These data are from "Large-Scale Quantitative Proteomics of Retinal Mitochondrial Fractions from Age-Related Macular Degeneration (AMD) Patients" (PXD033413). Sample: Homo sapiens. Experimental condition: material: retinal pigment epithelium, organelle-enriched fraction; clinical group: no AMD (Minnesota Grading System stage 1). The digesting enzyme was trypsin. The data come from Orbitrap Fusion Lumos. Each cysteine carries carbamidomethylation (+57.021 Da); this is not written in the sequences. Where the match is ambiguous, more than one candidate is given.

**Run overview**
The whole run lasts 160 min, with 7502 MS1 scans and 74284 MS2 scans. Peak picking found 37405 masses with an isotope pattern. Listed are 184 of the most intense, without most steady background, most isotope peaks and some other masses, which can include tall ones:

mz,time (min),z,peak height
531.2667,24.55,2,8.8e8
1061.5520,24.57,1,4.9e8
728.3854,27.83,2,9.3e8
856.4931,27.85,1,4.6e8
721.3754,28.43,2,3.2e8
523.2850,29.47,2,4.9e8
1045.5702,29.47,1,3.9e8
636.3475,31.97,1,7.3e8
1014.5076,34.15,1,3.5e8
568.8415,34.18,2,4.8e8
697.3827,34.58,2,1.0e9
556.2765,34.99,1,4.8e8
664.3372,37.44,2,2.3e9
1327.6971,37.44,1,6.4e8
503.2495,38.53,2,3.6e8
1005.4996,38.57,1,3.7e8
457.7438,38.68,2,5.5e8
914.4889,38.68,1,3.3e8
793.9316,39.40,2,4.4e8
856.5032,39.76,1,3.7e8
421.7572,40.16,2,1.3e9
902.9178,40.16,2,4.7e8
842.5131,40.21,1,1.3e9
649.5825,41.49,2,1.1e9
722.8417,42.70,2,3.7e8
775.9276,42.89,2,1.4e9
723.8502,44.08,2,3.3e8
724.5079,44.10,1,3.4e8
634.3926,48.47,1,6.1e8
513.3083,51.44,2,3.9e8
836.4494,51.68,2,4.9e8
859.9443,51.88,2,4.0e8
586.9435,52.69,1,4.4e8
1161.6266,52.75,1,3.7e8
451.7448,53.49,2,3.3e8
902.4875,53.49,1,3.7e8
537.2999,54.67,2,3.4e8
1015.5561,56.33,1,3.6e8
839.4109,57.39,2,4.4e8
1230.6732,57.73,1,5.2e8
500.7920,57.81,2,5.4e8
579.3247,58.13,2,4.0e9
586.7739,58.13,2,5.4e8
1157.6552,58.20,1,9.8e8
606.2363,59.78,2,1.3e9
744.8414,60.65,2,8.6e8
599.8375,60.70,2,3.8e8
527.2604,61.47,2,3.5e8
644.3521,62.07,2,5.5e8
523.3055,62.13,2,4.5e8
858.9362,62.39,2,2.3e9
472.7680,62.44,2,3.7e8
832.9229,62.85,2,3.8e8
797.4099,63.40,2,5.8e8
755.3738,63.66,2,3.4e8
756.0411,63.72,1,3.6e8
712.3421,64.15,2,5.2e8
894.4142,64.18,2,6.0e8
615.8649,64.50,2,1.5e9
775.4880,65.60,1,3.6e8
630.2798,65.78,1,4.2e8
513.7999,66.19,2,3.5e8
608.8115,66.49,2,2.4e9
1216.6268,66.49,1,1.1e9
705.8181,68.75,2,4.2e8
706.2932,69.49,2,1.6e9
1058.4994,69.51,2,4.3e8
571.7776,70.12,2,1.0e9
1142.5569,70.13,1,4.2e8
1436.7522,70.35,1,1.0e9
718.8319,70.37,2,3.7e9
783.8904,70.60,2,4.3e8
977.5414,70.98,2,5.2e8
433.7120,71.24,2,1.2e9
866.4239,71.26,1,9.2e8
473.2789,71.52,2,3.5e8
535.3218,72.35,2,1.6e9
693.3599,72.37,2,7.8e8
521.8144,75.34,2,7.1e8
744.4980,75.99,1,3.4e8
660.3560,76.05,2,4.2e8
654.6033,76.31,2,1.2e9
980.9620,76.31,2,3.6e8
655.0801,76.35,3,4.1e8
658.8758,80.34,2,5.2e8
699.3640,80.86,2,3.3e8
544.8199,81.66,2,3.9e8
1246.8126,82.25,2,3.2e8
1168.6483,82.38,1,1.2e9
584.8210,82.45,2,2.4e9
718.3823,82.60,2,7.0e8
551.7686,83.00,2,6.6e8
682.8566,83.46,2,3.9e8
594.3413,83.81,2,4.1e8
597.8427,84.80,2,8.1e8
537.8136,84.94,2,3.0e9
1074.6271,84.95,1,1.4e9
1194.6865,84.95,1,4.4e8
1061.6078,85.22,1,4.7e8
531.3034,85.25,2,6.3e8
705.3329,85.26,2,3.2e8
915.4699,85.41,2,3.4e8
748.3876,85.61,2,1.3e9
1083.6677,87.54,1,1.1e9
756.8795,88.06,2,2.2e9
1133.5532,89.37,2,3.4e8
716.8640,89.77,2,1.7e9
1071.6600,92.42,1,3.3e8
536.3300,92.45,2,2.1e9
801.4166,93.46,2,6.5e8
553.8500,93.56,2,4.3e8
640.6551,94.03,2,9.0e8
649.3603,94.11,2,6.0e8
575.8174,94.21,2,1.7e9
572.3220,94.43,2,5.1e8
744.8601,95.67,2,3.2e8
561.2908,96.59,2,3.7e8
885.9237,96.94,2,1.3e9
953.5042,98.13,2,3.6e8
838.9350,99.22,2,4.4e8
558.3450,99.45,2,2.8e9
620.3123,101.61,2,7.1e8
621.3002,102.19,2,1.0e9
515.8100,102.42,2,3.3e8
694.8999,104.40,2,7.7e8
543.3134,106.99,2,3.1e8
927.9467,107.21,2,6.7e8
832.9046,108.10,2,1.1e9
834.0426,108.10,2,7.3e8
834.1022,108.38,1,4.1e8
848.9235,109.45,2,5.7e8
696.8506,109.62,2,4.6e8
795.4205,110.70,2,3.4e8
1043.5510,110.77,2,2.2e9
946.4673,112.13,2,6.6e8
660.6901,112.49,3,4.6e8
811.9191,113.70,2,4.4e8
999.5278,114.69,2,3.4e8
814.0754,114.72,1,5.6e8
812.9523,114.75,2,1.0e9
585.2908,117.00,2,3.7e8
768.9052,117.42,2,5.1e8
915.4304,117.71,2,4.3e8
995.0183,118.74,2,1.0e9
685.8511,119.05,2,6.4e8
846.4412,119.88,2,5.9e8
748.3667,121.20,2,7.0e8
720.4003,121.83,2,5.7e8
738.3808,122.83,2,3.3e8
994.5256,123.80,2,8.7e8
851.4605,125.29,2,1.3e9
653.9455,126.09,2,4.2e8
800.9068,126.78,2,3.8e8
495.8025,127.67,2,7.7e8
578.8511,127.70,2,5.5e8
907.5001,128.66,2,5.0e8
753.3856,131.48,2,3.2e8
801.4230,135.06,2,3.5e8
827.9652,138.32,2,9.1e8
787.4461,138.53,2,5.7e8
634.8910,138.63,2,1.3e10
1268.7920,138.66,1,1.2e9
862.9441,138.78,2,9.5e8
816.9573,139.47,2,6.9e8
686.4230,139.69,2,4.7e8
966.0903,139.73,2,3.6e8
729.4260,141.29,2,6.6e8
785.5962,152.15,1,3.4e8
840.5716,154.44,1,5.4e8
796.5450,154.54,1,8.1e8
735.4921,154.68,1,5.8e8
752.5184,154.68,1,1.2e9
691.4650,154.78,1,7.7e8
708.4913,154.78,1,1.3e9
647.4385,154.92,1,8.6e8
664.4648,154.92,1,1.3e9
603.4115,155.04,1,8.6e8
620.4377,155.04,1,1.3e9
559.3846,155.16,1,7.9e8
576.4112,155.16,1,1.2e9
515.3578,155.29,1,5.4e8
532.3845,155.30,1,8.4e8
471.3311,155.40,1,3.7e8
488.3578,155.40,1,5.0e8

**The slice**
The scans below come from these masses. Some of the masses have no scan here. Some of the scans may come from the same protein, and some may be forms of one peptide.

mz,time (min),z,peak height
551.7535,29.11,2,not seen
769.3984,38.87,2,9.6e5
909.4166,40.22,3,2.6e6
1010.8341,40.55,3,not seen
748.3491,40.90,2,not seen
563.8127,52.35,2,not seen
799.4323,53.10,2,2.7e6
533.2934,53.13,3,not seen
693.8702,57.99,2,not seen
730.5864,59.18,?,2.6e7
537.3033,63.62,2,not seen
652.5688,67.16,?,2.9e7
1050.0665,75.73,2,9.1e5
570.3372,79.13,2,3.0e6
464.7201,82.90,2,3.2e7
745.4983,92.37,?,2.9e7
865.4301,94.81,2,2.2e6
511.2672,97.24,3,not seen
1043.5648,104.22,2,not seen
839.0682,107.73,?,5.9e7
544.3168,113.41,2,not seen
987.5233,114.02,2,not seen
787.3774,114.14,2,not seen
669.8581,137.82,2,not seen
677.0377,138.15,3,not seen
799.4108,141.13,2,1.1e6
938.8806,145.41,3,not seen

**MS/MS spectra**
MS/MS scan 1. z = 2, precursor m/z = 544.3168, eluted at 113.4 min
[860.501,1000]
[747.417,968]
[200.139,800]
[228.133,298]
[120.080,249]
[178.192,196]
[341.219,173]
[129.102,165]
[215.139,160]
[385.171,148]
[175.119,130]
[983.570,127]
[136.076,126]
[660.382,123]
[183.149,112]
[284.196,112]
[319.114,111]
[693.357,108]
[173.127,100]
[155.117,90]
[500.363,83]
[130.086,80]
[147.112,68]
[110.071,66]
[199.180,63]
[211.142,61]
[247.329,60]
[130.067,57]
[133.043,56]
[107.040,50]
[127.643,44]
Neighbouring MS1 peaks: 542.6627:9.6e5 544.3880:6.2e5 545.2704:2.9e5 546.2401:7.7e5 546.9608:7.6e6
Interpretation: NLLSCLLVR, very high
Protein: Cullin-9 (CUL9, Q8IWT3)
Labelled peaks: 133.043 immonium C(cam), 175.119 y(1), 200.139 a(2), 228.133 b(2), 341.219 b(3), 500.363 y(4), 660.382 y(5), 747.417 y(6), 860.501 y(7)

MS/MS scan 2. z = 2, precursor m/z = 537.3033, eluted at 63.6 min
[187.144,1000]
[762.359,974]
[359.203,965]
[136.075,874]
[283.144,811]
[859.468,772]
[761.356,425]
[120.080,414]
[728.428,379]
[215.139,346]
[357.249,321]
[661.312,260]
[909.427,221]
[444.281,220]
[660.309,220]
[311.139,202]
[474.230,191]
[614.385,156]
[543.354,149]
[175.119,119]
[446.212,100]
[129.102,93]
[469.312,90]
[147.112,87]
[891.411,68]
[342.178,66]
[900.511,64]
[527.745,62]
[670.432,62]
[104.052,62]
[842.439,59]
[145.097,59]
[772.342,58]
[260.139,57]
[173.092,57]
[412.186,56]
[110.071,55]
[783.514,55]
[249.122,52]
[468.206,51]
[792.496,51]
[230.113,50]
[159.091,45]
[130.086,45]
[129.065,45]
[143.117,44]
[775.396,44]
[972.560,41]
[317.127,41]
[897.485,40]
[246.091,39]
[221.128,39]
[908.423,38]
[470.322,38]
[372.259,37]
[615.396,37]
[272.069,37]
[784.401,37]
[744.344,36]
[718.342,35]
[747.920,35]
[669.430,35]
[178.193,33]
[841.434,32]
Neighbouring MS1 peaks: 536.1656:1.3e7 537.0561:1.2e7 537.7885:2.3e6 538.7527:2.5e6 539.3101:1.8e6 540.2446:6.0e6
Interpretation: TLMNAVSPLK, very high
Protein: WASH complex subunit 5 (WASHC5, Q12768)
Labelled peaks: 104.052 immonium M, 129.102 y(1)-18, 130.086 y(1)-17, 147.112 y(1), 187.144 a(2), 215.139 b(2), 317.127 int MNA, 357.249 y(3), 444.281 y(4), 543.354 y(5), 614.385 y(6), 728.428 y(7), 842.439 y(8)-17, 859.468 y(8), 972.560 y(9)
Another precursor seems to contribute: YFTWDPSR [z=2] - 175.119 y(1), 311.139 b(2), 359.203 y(3), 412.186 b(3), 474.230 y(4), 660.309 y(5), 761.356 y(6), 908.423 y(7)

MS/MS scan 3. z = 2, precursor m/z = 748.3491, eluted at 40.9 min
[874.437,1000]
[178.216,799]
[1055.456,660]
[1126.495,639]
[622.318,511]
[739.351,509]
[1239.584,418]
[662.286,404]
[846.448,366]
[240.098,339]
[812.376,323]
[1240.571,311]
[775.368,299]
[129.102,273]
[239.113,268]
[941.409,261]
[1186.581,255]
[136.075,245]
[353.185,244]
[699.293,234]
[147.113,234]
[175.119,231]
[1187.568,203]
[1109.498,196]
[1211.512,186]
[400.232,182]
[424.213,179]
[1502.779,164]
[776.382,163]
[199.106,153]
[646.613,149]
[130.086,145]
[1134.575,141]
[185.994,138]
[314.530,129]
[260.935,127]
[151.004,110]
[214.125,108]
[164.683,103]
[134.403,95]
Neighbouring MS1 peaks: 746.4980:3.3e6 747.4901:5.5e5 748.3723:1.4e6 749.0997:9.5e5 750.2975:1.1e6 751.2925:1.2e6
Interpretation: QQIANELNYSCR, very high
Protein: WASH complex subunit 5 (WASHC5, Q12768)
Labelled peaks: 136.075 immonium Y, 175.119 y(1), 239.113 b(2)-18, 240.098 b(2)-17, 353.185 b(3)-17, 424.213 b(4)-17, 699.293 y(5), 739.351 prec-18(2+), 812.376 y(6), 941.409 y(7), 1055.456 y(8), 1126.495 y(9), 1239.584 y(10)
Another precursor seems to contribute: FRNEDIVPTNYK [z=2] - 147.113 y(1), 622.318 y(5), 662.286 b(5), 775.368 b(6), 874.437 b(7), 1186.581 b(10)

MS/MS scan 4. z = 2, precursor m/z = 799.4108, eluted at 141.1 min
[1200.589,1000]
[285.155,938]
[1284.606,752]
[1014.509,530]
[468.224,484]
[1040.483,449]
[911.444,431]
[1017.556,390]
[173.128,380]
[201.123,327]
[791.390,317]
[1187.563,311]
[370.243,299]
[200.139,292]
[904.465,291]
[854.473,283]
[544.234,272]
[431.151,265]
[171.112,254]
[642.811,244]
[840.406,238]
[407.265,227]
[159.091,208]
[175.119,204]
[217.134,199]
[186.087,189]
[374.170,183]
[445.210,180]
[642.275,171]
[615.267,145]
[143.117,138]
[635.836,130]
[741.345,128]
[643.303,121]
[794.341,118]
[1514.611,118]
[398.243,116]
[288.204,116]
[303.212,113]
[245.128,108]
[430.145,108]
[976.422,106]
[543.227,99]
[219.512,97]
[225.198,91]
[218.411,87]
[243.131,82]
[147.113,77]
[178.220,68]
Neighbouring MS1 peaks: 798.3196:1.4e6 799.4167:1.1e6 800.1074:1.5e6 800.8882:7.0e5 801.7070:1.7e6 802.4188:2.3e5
Interpretation: VANIWCSFNVFLK, very high
Protein: Dolichyl pyrophosphate Man9GlcNAc2 alpha-1,3-glucosyltransferase (ALG6, Q9Y672)
Labelled peaks: 143.117 a(2), 147.113 y(1), 159.091 immonium W, 171.112 b(2), 285.155 b(3), 370.243 a(4), 398.243 b(4), 407.265 y(3), 854.473 y(7), 1014.509 y(8), 1200.589 y(9)

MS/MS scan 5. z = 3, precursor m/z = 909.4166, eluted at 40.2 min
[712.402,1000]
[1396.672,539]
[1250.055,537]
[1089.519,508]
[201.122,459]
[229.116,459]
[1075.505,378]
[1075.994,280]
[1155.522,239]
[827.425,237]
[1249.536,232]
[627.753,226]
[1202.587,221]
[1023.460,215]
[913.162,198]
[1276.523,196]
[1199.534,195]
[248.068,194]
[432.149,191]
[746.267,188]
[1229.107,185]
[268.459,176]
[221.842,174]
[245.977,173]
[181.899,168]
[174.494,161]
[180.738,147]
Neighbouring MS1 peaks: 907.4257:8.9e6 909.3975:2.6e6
Interpretation: VETSCSQCGAHLGHIFDDGPRPTGK, high
Protein: Methionine-R-sulfoxide reductase B3 (MSRB3, Q8IXL7)
Labelled peaks: 201.122 a(2), 229.116 b(2), 248.068 int SC, 712.402 y(7), 827.425 y(8), 1023.460 y(19)-17(2+), 1075.505 y(20)(2+), 1089.519 y(10), 1155.522 y(21)(2+), 1202.587 y(11), 1249.536 y(23)(2+), 1396.672 y(13)

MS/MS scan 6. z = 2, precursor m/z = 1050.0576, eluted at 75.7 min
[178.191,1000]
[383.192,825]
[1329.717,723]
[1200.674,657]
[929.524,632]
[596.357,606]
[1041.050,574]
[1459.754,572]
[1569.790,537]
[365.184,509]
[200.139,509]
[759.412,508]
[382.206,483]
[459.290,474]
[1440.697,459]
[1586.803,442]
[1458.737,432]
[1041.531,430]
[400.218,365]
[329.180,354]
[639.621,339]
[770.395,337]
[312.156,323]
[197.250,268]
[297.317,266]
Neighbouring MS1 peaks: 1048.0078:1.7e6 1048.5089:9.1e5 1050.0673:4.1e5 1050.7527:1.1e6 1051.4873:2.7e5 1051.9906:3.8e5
Interpretation: QVTALQEEGTLGLYHAQLK, very high
Protein: Golgin subfamily B member 1 (GOLGB1, Q14789)
Labelled peaks: 200.139 a(2), 312.156 b(3)-17, 329.180 b(3), 382.206 b(4)-18, 383.192 b(4)-17, 400.218 b(4), 459.290 y(4), 596.357 y(5), 759.412 y(6), 770.395 b(7), 929.524 y(8), 1041.050 prec-18(2+), 1041.531 prec-17(2+), 1200.674 y(11), 1329.717 y(12), 1458.737 y(13), 1569.790 y(14)-17, 1586.803 y(14)

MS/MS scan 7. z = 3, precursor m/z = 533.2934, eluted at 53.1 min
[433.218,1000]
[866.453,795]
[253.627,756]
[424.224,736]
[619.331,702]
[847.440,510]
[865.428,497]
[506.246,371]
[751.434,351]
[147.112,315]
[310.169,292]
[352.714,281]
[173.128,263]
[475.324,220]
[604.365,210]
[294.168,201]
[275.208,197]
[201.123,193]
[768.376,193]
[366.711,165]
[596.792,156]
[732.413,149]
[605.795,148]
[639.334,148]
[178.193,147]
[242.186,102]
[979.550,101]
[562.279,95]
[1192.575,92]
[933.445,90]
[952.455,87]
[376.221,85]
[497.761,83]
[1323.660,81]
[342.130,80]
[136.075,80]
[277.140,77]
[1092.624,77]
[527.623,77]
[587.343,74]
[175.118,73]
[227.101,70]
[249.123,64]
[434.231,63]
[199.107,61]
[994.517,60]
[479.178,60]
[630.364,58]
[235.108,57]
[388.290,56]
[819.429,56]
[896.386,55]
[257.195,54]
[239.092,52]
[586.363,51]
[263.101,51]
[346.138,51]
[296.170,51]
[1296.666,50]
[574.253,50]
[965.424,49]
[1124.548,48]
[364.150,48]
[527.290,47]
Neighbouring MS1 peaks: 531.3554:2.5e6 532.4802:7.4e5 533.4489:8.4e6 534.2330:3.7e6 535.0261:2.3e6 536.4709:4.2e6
Interpretation: HRPDLLDFESLKK, very high
Protein: Spectrin beta chain, non-erythrocytic 2 (SPTBN2, O15020)
Labelled peaks: 147.112 y(1), 173.128 int SL-28, 201.123 int SL, 235.108 int DF-28, 242.186 int LK, 253.627 b(4)(2+), 257.195 y(2)-18, 263.101 int DF, 275.208 y(2), 277.140 b(2)-17, 294.168 b(2), 310.169 b(5)(2+), 346.138 int FES-18, 364.150 int FES, 366.711 b(6)(2+), 376.221 y(6)(2+), 388.290 y(3), 424.224 b(7)(2+), 475.324 y(4), 479.178 int DFES, 497.761 b(8)(2+), 506.246 b(4), 527.290 prec-18(3+), 527.623 prec-17(3+), 562.279 b(9)(2+), 587.343 y(5)-17, 596.792 b(10)-18(2+), 604.365 y(5), 605.795 b(10)(2+), 619.331 b(5), 732.413 b(6), 751.434 y(6), 847.440 b(7), 866.453 y(7), 979.550 y(8), 994.517 b(8), 1092.624 y(9), 1192.575 b(10)-18, 1323.660 b(11)

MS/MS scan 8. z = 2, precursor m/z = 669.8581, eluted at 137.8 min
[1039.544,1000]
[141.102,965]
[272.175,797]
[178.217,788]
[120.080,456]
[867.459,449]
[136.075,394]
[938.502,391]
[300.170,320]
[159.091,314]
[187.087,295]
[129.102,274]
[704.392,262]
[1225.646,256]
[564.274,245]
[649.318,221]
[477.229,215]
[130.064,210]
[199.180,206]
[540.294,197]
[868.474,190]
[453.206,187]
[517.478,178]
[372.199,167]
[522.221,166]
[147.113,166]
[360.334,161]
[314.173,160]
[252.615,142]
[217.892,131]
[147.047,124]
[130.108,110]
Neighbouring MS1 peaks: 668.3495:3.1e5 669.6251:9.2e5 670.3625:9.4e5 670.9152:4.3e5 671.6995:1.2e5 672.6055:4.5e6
Interpretation: IWTAYLEAIMK, very high
Protein: WASH complex subunit 5 (WASHC5, Q12768)
Labelled peaks: 129.102 y(1)-18, 136.075 immonium Y, 147.113 y(1), 159.091 immonium W, 272.175 a(2), 300.170 b(2), 314.173 int LEA, 477.229 int AYLE, 704.392 y(6), 867.459 y(7), 938.502 y(8), 1039.544 y(9)

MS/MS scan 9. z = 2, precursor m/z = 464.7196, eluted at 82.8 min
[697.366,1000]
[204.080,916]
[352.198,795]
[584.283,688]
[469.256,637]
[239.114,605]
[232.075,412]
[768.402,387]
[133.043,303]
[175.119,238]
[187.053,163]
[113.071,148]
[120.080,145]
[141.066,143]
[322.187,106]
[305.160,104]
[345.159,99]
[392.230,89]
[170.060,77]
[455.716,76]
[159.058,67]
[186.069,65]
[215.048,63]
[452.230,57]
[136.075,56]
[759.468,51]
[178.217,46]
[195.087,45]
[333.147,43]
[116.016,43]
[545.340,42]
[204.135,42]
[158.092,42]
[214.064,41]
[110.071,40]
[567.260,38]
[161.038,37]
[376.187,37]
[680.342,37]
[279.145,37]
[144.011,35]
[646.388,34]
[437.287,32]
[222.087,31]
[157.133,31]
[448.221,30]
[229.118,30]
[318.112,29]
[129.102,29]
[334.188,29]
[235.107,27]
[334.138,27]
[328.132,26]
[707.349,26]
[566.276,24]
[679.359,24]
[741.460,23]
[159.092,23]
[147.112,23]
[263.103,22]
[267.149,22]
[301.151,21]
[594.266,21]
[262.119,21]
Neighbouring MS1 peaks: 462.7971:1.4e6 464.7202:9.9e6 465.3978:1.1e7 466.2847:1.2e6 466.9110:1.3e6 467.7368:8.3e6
Interpretation: CALDFFR, very high
Protein: NADH dehydrogenase [ubiquinone] 1 alpha subcomplex subunit 8 (NDUFA8, P51970)
Labelled peaks: 120.080 immonium F, 133.043 a(1), 158.092 y(1)-17, 175.119 y(1), 204.080 a(2), 214.064 b(2)-18, 229.118 int LD, 232.075 b(2), 235.107 int DF-28, 263.103 int DF, 305.160 y(2)-17, 322.187 y(2), 345.159 b(3), 376.187 int LDF, 452.230 y(3)-17, 455.716 prec-18(2+), 469.256 y(3), 566.276 y(4)-18, 567.260 y(4)-17, 584.283 y(4), 679.359 y(5)-18, 680.342 y(5)-17, 697.366 y(5), 768.402 y(6)

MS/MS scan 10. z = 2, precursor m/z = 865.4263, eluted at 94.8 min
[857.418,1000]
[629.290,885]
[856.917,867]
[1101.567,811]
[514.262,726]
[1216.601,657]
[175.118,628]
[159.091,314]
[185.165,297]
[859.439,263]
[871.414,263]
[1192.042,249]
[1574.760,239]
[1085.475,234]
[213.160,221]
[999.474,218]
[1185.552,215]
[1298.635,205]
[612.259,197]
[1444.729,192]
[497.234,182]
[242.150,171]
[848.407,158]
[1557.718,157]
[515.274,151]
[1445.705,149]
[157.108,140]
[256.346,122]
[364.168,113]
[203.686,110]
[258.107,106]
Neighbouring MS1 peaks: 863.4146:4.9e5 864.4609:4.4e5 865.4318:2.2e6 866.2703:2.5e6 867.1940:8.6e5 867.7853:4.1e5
Interpretation: RELDDLEQWIQER, very high
Protein: Spectrin beta chain, non-erythrocytic 2 (SPTBN2, O15020)
Labelled peaks: 157.108 y(1)-18, 159.091 immonium W, 175.118 y(1), 242.150 int IQ, 258.107 int EQ, 497.234 b(4)-17, 514.262 b(4), 612.259 b(5)-17, 629.290 b(5), 856.917 prec-17(2+), 857.418 prec-17(2+) M+1, 859.439 y(6), 871.414 b(7), 999.474 b(8), 1101.567 y(8), 1185.552 b(9), 1216.601 y(9), 1298.635 b(10)

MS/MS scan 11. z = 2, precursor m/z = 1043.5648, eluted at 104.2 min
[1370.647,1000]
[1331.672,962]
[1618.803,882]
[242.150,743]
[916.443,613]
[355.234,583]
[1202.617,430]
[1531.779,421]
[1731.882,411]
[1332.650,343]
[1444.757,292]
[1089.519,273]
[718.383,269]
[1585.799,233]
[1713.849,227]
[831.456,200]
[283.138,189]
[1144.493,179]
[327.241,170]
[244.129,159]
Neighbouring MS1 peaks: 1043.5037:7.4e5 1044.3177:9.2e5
Interpretation: GALLLSSIELEELKAENEK, very high
Protein: Golgin subfamily B member 1 (GOLGB1, Q14789)
Labelled peaks: 242.150 b(3), 327.241 a(4), 355.234 b(4), 718.383 y(6), 831.456 y(7), 1202.617 y(10), 1331.672 y(11), 1444.757 y(12), 1531.779 y(13), 1618.803 y(14), 1731.882 y(15)

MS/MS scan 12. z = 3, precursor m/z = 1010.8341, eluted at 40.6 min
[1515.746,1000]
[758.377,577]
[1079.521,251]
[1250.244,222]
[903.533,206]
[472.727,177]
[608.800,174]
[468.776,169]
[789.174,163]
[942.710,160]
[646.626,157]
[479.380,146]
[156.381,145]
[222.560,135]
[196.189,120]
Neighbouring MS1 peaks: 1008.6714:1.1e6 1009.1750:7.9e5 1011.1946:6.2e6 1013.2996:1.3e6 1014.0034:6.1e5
Interpretation: unidentified

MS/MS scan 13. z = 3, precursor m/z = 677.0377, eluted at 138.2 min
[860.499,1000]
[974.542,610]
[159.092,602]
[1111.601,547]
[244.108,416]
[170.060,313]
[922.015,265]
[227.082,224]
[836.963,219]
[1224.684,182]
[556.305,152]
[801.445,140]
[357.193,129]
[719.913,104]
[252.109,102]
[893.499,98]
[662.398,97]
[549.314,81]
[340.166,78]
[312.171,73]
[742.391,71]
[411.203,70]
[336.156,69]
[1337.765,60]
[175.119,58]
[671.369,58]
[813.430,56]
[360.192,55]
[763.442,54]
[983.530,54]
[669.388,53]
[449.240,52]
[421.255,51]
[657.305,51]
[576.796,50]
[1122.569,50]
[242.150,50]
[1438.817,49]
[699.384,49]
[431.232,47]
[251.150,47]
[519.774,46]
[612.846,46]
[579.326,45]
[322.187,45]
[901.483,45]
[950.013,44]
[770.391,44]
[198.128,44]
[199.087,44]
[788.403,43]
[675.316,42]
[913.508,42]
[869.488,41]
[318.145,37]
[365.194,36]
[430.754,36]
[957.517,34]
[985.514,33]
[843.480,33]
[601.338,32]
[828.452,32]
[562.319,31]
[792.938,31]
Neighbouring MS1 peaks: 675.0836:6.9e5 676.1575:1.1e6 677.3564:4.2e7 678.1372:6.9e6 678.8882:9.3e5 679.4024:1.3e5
Interpretation: WGLAYTLLHNPTLQVFR, very high
Protein: Receptor for retinol uptake STRA6 (STRA6, Q9BX79)
Labelled peaks: 159.092 immonium W, 175.119 y(1), 242.150 int LQ, 244.108 b(2), 251.150 int LH, 252.109 int HN, 318.145 int AYT-18, 322.187 y(2), 336.156 int AYT, 357.193 b(3), 365.194 int LHN, 421.255 y(3), 430.754 y(7)(2+), 449.240 int LAYT, 549.314 y(4), 556.305 y(9)(2+), 576.796 b(10)-17(2+), 612.846 y(10)(2+), 662.398 y(5), 669.388 y(11)(2+), 671.369 prec-17(3+), 719.913 y(12)(2+), 763.442 y(6), 792.938 y(13)-17(2+), 801.445 y(13)(2+), 828.452 y(14)-17(2+), 836.963 y(14)(2+), 843.480 y(7)-17, 860.499 y(7), 893.499 y(15)(2+), 913.508 y(16)-17(2+), 922.015 y(16)(2+), 957.517 y(8)-17, 974.542 y(8), 1111.601 y(9), 1224.684 y(10), 1337.765 y(11), 1438.817 y(12)

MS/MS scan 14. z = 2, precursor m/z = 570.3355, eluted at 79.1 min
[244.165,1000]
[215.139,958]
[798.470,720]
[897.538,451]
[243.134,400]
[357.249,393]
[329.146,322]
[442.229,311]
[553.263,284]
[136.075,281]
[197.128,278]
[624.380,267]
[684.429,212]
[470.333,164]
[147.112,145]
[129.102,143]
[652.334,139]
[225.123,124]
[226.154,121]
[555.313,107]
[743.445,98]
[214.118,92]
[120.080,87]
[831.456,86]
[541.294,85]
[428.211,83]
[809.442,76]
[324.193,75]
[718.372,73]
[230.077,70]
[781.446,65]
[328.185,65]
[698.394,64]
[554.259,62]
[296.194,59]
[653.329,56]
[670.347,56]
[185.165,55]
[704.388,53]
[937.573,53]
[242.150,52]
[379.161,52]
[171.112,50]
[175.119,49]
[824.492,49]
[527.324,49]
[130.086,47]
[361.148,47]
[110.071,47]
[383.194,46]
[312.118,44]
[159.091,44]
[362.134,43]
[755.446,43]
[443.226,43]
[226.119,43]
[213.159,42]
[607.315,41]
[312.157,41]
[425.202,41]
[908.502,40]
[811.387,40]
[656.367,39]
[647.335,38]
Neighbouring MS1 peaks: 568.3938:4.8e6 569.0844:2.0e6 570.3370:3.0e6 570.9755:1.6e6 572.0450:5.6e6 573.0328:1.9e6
Interpretation: ELVNDVILPK, very high
Protein: Neurobeachin-like protein 1 (NBEAL1, Q6ZS30)
Labelled peaks: 129.102 y(1)-18, 130.086 y(1)-17, 147.112 y(1), 185.165 int LV-28, 213.159 int LV, 214.118 int VN, 215.139 a(2), 225.123 b(2)-18, 226.154 y(2)-18, 230.077 int ND, 243.134 b(2), 244.165 y(2), 324.193 b(3)-18, 328.185 int DVI, 329.146 int VND, 357.249 y(3), 428.211 int VNDV, 442.229 int LVND, 470.333 y(4), 553.263 b(5)-18, 652.334 b(6)-18, 684.429 y(6), 781.446 y(7)-17, 798.470 y(7), 897.538 y(8)

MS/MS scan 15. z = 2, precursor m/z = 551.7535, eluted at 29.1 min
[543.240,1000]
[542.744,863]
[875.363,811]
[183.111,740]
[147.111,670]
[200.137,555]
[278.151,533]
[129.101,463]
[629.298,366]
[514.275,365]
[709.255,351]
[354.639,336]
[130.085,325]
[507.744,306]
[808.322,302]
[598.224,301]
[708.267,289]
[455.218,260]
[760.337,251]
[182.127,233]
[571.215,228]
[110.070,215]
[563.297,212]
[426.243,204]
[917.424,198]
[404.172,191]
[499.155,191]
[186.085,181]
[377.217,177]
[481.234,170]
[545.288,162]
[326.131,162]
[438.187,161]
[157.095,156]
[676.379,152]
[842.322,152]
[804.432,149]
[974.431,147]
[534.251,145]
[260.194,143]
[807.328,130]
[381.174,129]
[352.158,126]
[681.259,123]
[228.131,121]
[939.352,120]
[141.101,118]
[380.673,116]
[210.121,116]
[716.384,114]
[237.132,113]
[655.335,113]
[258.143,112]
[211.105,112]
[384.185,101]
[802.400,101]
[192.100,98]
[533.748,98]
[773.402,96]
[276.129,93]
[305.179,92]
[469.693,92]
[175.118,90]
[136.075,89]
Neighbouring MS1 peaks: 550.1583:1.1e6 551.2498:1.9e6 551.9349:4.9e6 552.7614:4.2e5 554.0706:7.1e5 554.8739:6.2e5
Interpretation: QVDMDHVMK, very high
Protein: Phospholipase ABHD3 (ABHD3, Q8WU67)
Labelled peaks: 110.070 immonium H, 129.101 y(1)-18, 130.085 y(1)-17, 147.111 y(1), 200.137 a(2), 210.121 b(2)-18, 211.105 b(2)-17, 228.131 b(2), 237.132 int HV, 278.151 y(2), 326.131 b(3)-17, 352.158 int DHV, 354.639 b(6)-18(2+), 377.217 y(3), 380.673 y(6)(2+), 404.172 b(7)-18(2+), 438.187 y(7)(2+), 469.693 b(8)-18(2+), 499.155 int DMDH, 514.275 y(4), 542.744 prec-18(2+), 543.240 prec-17(2+), 571.215 b(5)-18, 629.298 y(5), 708.267 b(6)-18, 709.255 b(6)-17, 760.337 y(6), 807.328 b(7)-18, 808.322 b(7)-17, 875.363 y(7), 939.352 b(8)-17, 974.431 y(8)
Another precursor seems to contribute: SPDFHEEIK [z=2] - 260.194 y(2), 655.335 y(5), 802.400 y(6), 842.322 b(7), 917.424 y(7)

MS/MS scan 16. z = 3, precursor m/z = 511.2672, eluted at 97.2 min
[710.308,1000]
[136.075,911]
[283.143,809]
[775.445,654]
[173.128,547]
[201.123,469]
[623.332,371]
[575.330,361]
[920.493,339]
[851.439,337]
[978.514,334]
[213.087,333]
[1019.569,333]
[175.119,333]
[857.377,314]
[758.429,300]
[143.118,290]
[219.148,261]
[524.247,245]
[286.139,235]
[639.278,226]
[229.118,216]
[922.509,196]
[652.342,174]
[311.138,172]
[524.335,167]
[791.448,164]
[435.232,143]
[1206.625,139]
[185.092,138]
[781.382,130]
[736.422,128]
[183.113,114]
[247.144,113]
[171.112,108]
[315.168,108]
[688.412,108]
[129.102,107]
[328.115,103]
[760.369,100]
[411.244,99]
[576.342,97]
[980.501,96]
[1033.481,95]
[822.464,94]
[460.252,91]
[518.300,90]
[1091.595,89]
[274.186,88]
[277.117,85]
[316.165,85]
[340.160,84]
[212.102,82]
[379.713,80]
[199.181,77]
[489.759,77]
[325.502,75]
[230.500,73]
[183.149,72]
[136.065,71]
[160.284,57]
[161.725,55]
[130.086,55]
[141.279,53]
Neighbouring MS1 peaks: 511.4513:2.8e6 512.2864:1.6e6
Interpretation: IDPDLGYSFLHVR, very high
Protein: Frizzled-3 (FZD3, Q9NPG1)
Labelled peaks: 136.075 immonium Y, 175.119 y(1), 201.123 a(2), 229.118 b(2), 274.186 y(2), 286.139 int DLG, 328.115 int DPD, 379.713 y(6)(2+), 411.244 y(3), 435.232 y(11)(3+), 489.759 y(8)(2+), 524.335 y(4), 652.342 y(11)(2+), 758.429 y(6), 978.514 y(8), 1091.595 y(9), 1206.625 y(10)

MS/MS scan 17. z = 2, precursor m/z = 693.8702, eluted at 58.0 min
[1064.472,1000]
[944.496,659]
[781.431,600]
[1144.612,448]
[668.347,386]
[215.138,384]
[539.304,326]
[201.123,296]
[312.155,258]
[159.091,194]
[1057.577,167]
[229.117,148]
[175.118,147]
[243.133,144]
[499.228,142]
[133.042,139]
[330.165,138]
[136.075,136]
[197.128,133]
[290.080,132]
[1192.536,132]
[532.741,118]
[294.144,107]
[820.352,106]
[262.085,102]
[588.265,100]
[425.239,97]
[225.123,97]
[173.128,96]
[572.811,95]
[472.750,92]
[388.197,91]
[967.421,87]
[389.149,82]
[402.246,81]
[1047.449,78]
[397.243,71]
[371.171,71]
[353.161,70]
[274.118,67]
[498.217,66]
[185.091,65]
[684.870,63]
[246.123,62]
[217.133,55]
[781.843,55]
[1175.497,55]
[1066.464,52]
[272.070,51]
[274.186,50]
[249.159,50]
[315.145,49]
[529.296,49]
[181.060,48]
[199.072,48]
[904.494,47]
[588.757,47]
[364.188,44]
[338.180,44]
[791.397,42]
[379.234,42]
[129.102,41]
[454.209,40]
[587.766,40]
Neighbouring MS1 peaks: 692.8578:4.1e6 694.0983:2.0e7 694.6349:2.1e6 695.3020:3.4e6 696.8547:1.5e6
Interpretation: ELSLYLEHQVR, very high
Protein: Phospholipase ABHD3 (ABHD3, Q8WU67)
Labelled peaks: 136.075 immonium Y, 173.128 int LS-28, 175.118 y(1), 201.123 int LS, 215.138 a(2), 225.123 b(2)-18, 243.133 b(2), 274.186 y(2), 312.155 b(3)-18, 330.165 b(3), 364.188 int SLY, 402.246 y(3), 425.239 b(4)-18, 472.750 y(7)(2+), 529.296 y(8)(2+), 539.304 y(4), 572.811 y(9)(2+), 668.347 y(5), 684.870 prec-18(2+), 781.431 y(6), 944.496 y(7), 1057.577 y(8), 1144.612 y(9)

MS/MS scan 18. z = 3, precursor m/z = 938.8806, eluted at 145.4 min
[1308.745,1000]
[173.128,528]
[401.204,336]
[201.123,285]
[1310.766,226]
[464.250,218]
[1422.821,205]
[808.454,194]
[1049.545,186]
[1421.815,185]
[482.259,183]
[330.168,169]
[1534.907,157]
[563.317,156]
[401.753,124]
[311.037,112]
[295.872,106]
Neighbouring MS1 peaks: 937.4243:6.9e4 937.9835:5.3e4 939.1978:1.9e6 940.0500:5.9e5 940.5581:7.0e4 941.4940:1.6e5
Interpretation: TVEAVQLNQALLLLPWTMHALVILK, high
Protein: Short-chain dehydrogenase/reductase 3 (DHRS3, O75911)
Labelled peaks: 173.128 a(2), 201.123 b(2), 330.168 b(3), 401.204 b(4), 482.259 b(5)-18, 1308.745 y(11), 1421.815 y(12), 1422.821 y(12) M+1, 1534.907 y(13)

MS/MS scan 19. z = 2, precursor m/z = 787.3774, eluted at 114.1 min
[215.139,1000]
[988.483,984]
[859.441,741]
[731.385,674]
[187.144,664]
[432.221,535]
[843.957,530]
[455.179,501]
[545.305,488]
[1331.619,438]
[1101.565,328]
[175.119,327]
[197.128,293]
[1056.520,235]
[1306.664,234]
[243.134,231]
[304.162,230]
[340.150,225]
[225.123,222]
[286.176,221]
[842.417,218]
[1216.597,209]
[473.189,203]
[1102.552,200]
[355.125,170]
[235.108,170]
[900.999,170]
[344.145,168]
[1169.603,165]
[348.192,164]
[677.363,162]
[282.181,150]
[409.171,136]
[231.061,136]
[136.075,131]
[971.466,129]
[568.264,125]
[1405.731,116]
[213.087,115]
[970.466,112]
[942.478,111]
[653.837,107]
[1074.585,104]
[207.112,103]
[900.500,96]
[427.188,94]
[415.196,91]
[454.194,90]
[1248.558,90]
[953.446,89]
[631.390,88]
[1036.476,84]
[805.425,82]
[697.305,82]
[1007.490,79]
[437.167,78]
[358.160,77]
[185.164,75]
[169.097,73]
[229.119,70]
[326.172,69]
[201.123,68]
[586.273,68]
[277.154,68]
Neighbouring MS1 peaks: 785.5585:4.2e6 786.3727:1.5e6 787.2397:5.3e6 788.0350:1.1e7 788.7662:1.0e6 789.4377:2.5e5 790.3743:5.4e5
Against scan 10, the neutral mass is about 156.10 Da lighter. Recurring here: that scan's y(1), y(6), y(8) and y(9). Moved by the same mass: scan 10's b(4) to 358.160 (b(3) here), b(5) to 473.189 (b(4) here).
Interpretation: ELDDLEQWIQER, very high
Protein: Spectrin beta chain, non-erythrocytic 2 (SPTBN2, O15020)
Labelled peaks: 175.119 y(1), 201.123 int LD-28, 215.139 a(2), 225.123 b(2)-18, 229.119 int LD, 231.061 int DD, 243.134 b(2), 304.162 y(2), 340.150 b(3)-18, 344.145 int LDD, 358.160 b(3), 415.196 y(3)-17, 432.221 y(3), 455.179 b(4)-18, 473.189 b(4), 545.305 y(4), 568.264 b(5)-18, 586.273 b(5), 697.305 b(6)-18, 731.385 y(5), 842.417 y(6)-17, 859.441 y(6), 970.466 y(7)-18, 971.466 y(7)-17, 988.483 y(7), 1101.565 y(8), 1216.597 y(9), 1331.619 y(10)
Another precursor seems to contribute: TLAYLLPAIVHINHQPYLER [z=3] - 286.176 b(3), 677.363 y(5), 805.425 y(6), 942.478 y(7), 1056.520 y(8), 1169.603 y(9), 1306.664 y(10), 1405.731 y(11)

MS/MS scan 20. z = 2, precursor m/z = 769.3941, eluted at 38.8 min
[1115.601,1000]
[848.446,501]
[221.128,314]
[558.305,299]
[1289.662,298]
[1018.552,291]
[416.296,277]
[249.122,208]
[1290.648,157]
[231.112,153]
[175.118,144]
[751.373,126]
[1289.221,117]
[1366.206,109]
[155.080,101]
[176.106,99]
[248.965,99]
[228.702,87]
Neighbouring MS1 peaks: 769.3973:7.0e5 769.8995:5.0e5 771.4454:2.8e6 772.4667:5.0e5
Interpretation: FTSSPGLSTEDLKR, high
Protein: Peripheral plasma membrane protein CASK (CASK, O14936)
Labelled peaks: 155.080 int PG, 175.118 y(1), 221.128 a(2), 231.112 b(2)-18, 249.122 b(2), 416.296 y(3), 558.305 y(10)(2+), 848.446 y(7), 1018.552 y(9), 1115.601 y(10), 1289.662 y(12)

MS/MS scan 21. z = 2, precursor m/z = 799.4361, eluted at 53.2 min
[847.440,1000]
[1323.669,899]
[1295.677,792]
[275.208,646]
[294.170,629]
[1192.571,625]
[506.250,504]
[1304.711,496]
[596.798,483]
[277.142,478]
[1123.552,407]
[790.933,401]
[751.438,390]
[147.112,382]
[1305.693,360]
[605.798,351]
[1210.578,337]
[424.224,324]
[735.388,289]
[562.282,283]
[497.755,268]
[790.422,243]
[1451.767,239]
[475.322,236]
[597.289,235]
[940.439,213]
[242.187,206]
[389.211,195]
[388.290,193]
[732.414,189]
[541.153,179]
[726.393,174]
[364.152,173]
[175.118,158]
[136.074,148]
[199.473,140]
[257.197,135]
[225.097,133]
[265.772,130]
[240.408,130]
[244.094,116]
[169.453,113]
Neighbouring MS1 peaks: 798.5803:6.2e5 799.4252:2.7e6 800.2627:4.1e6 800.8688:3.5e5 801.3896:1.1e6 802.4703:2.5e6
Same neutral mass as scan 7, in a different charge state and at about the same time. Shared peaks include scan 7's b(9)(2+), b(10)(2+), b(11), y(1), y(2), y(3), y(4) and y(6).
Interpretation: HRPDLLDFESLKK, very high
Protein: Spectrin beta chain, non-erythrocytic 2 (SPTBN2, O15020)
Labelled peaks: 147.112 y(1), 242.187 int LK, 257.197 y(2)-18, 275.208 y(2), 277.142 b(2)-17, 294.170 b(2), 364.152 int FES, 388.290 y(3), 424.224 b(7)(2+), 475.322 y(4), 497.755 b(8)(2+), 506.250 b(4), 562.282 b(9)(2+), 596.798 b(10)-18(2+), 597.289 b(10)-17(2+), 605.798 b(10)(2+), 726.393 b(12)(2+), 732.414 b(6), 751.438 y(6), 790.422 prec-18(2+), 790.933 prec-17(2+), 847.440 b(7), 1123.552 b(9), 1192.571 b(10)-18, 1210.578 b(10), 1295.677 a(11), 1304.711 y(11), 1323.669 b(11), 1451.767 b(12)

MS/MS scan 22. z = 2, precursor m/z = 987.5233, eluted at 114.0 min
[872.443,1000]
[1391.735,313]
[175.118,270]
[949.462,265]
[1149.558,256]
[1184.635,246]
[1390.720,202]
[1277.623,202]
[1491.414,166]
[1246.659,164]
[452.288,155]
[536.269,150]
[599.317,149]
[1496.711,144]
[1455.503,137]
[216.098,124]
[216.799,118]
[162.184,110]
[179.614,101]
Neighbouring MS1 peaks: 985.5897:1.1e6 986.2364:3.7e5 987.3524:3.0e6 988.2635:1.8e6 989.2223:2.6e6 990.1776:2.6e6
Interpretation: LPQLMLQSLSTSEELQR selected as M+1, high
Protein: Cullin-9 (CUL9, Q8IWT3)
Labelled peaks: 175.118 y(1), 452.288 b(4), 949.462 y(8), 1149.558 y(10), 1277.623 y(11), 1390.720 y(12), 1391.735 y(12) M+1

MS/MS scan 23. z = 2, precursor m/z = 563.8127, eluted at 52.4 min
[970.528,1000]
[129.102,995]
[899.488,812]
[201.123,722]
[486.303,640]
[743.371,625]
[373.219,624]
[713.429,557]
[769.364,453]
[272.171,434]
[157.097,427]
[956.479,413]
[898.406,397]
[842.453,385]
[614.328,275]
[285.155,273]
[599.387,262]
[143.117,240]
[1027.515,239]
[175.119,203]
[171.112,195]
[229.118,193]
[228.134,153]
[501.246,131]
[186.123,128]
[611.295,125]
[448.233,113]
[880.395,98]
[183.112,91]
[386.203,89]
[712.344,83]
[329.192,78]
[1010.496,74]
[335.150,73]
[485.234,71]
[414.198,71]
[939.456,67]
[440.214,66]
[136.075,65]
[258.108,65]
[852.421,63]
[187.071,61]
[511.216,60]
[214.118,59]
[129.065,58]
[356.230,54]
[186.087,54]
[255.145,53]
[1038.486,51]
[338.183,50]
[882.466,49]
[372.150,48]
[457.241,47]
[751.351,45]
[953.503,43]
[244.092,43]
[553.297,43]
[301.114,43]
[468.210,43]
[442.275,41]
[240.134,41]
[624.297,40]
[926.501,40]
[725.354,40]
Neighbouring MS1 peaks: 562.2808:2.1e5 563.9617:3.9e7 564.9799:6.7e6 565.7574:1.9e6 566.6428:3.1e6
Interpretation: GVAGENLLTPR, very high
Protein: Phospholipase ABHD3 (ABHD3, Q8WU67)
Labelled peaks: 129.065 int AG, 129.102 a(2), 143.117 int VA-28, 157.097 b(2), 171.112 int VA, 175.119 y(1), 187.071 int GE, 228.134 b(3), 244.092 int EN, 255.145 y(2)-17, 258.108 int AGE, 272.171 y(2), 285.155 b(4), 301.114 int GEN, 372.150 int AGEN, 373.219 y(3), 386.203 a(5), 414.198 b(5), 486.303 y(4), 511.216 b(6)-17, 599.387 y(5), 624.297 b(7)-17, 713.429 y(6), 882.466 y(8)-17, 899.488 y(8), 953.503 y(9)-17, 970.528 y(9)
Another precursor seems to contribute: DLEGTYLCR [z=2] - 229.118 b(2), 335.150 y(2), 448.233 y(3), 611.295 y(4), 712.344 y(5), 769.364 y(6), 898.406 y(7)

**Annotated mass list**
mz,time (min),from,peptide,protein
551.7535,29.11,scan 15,QVDMDHVMK,ABHD3
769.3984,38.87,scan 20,FTSSPGLSTEDLKR,CASK
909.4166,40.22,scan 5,VETSCSQCGAHLGHIFDDGPRPTGK,MSRB3
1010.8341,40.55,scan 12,unassigned,-
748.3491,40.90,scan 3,QQIANELNYSCR,WASHC5
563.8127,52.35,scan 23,GVAGENLLTPR,ABHD3
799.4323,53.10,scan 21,HRPDLLDFESLKK,SPTBN2
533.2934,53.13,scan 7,HRPDLLDFESLKK,SPTBN2
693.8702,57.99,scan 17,ELSLYLEHQVR,ABHD3
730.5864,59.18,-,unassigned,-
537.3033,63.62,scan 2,TLMNAVSPLK,WASHC5
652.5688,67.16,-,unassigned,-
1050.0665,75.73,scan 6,QVTALQEEGTLGLYHAQLK,GOLGB1
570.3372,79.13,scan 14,ELVNDVILPK,NBEAL1
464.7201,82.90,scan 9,CALDFFR,NDUFA8
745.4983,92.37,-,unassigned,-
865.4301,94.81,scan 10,RELDDLEQWIQER,SPTBN2
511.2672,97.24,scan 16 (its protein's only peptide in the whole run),IDPDLGYSFLHVR,FZD3 (rests on one peptide)
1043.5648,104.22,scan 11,GALLLSSIELEELKAENEK,GOLGB1
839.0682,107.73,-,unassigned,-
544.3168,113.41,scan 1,NLLSCLLVR,CUL9
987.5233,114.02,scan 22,LPQLMLQSLSTSEELQR selected as M+1,CUL9
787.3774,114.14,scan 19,ELDDLEQWIQER,SPTBN2
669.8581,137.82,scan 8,IWTAYLEAIMK,WASHC5
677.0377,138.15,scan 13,WGLAYTLLHNPTLQVFR,STRA6
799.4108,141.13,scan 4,VANIWCSFNVFLK,ALG6
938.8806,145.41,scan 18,TVEAVQLNQALLLLPWTMHALVILK,DHRS3

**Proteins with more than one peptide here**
- Scans 1 and 22: 2 peptides of Cullin-9 (CUL9, Q8IWT3). These scans cover residues 1629-1645 and 1870-1878 of its 2517 residues.
- Scans 2, 3 and 8: 3 peptides of WASH complex subunit 5 (WASHC5, Q12768). These scans cover residues 911-920, 940-950 and 959-970 of its 1159 residues.
- Scans 6 and 11: 2 peptides of Golgin subfamily B member 1 (GOLGB1, Q14789). These scans cover residues 485-503 and 2617-2635 of its 3259 residues.
- Scans 7, 10, 19 and 21: 3 peptides of Spectrin beta chain, non-erythrocytic 2 (SPTBN2, O15020). These scans cover residues 218-230 and 1701-1713 of its 2390 residues.
- Scans 15, 17 and 23: 3 peptides of Phospholipase ABHD3 (ABHD3, Q8WU67). These scans cover residues 14-24, 178-188 and 289-297 of its 409 residues.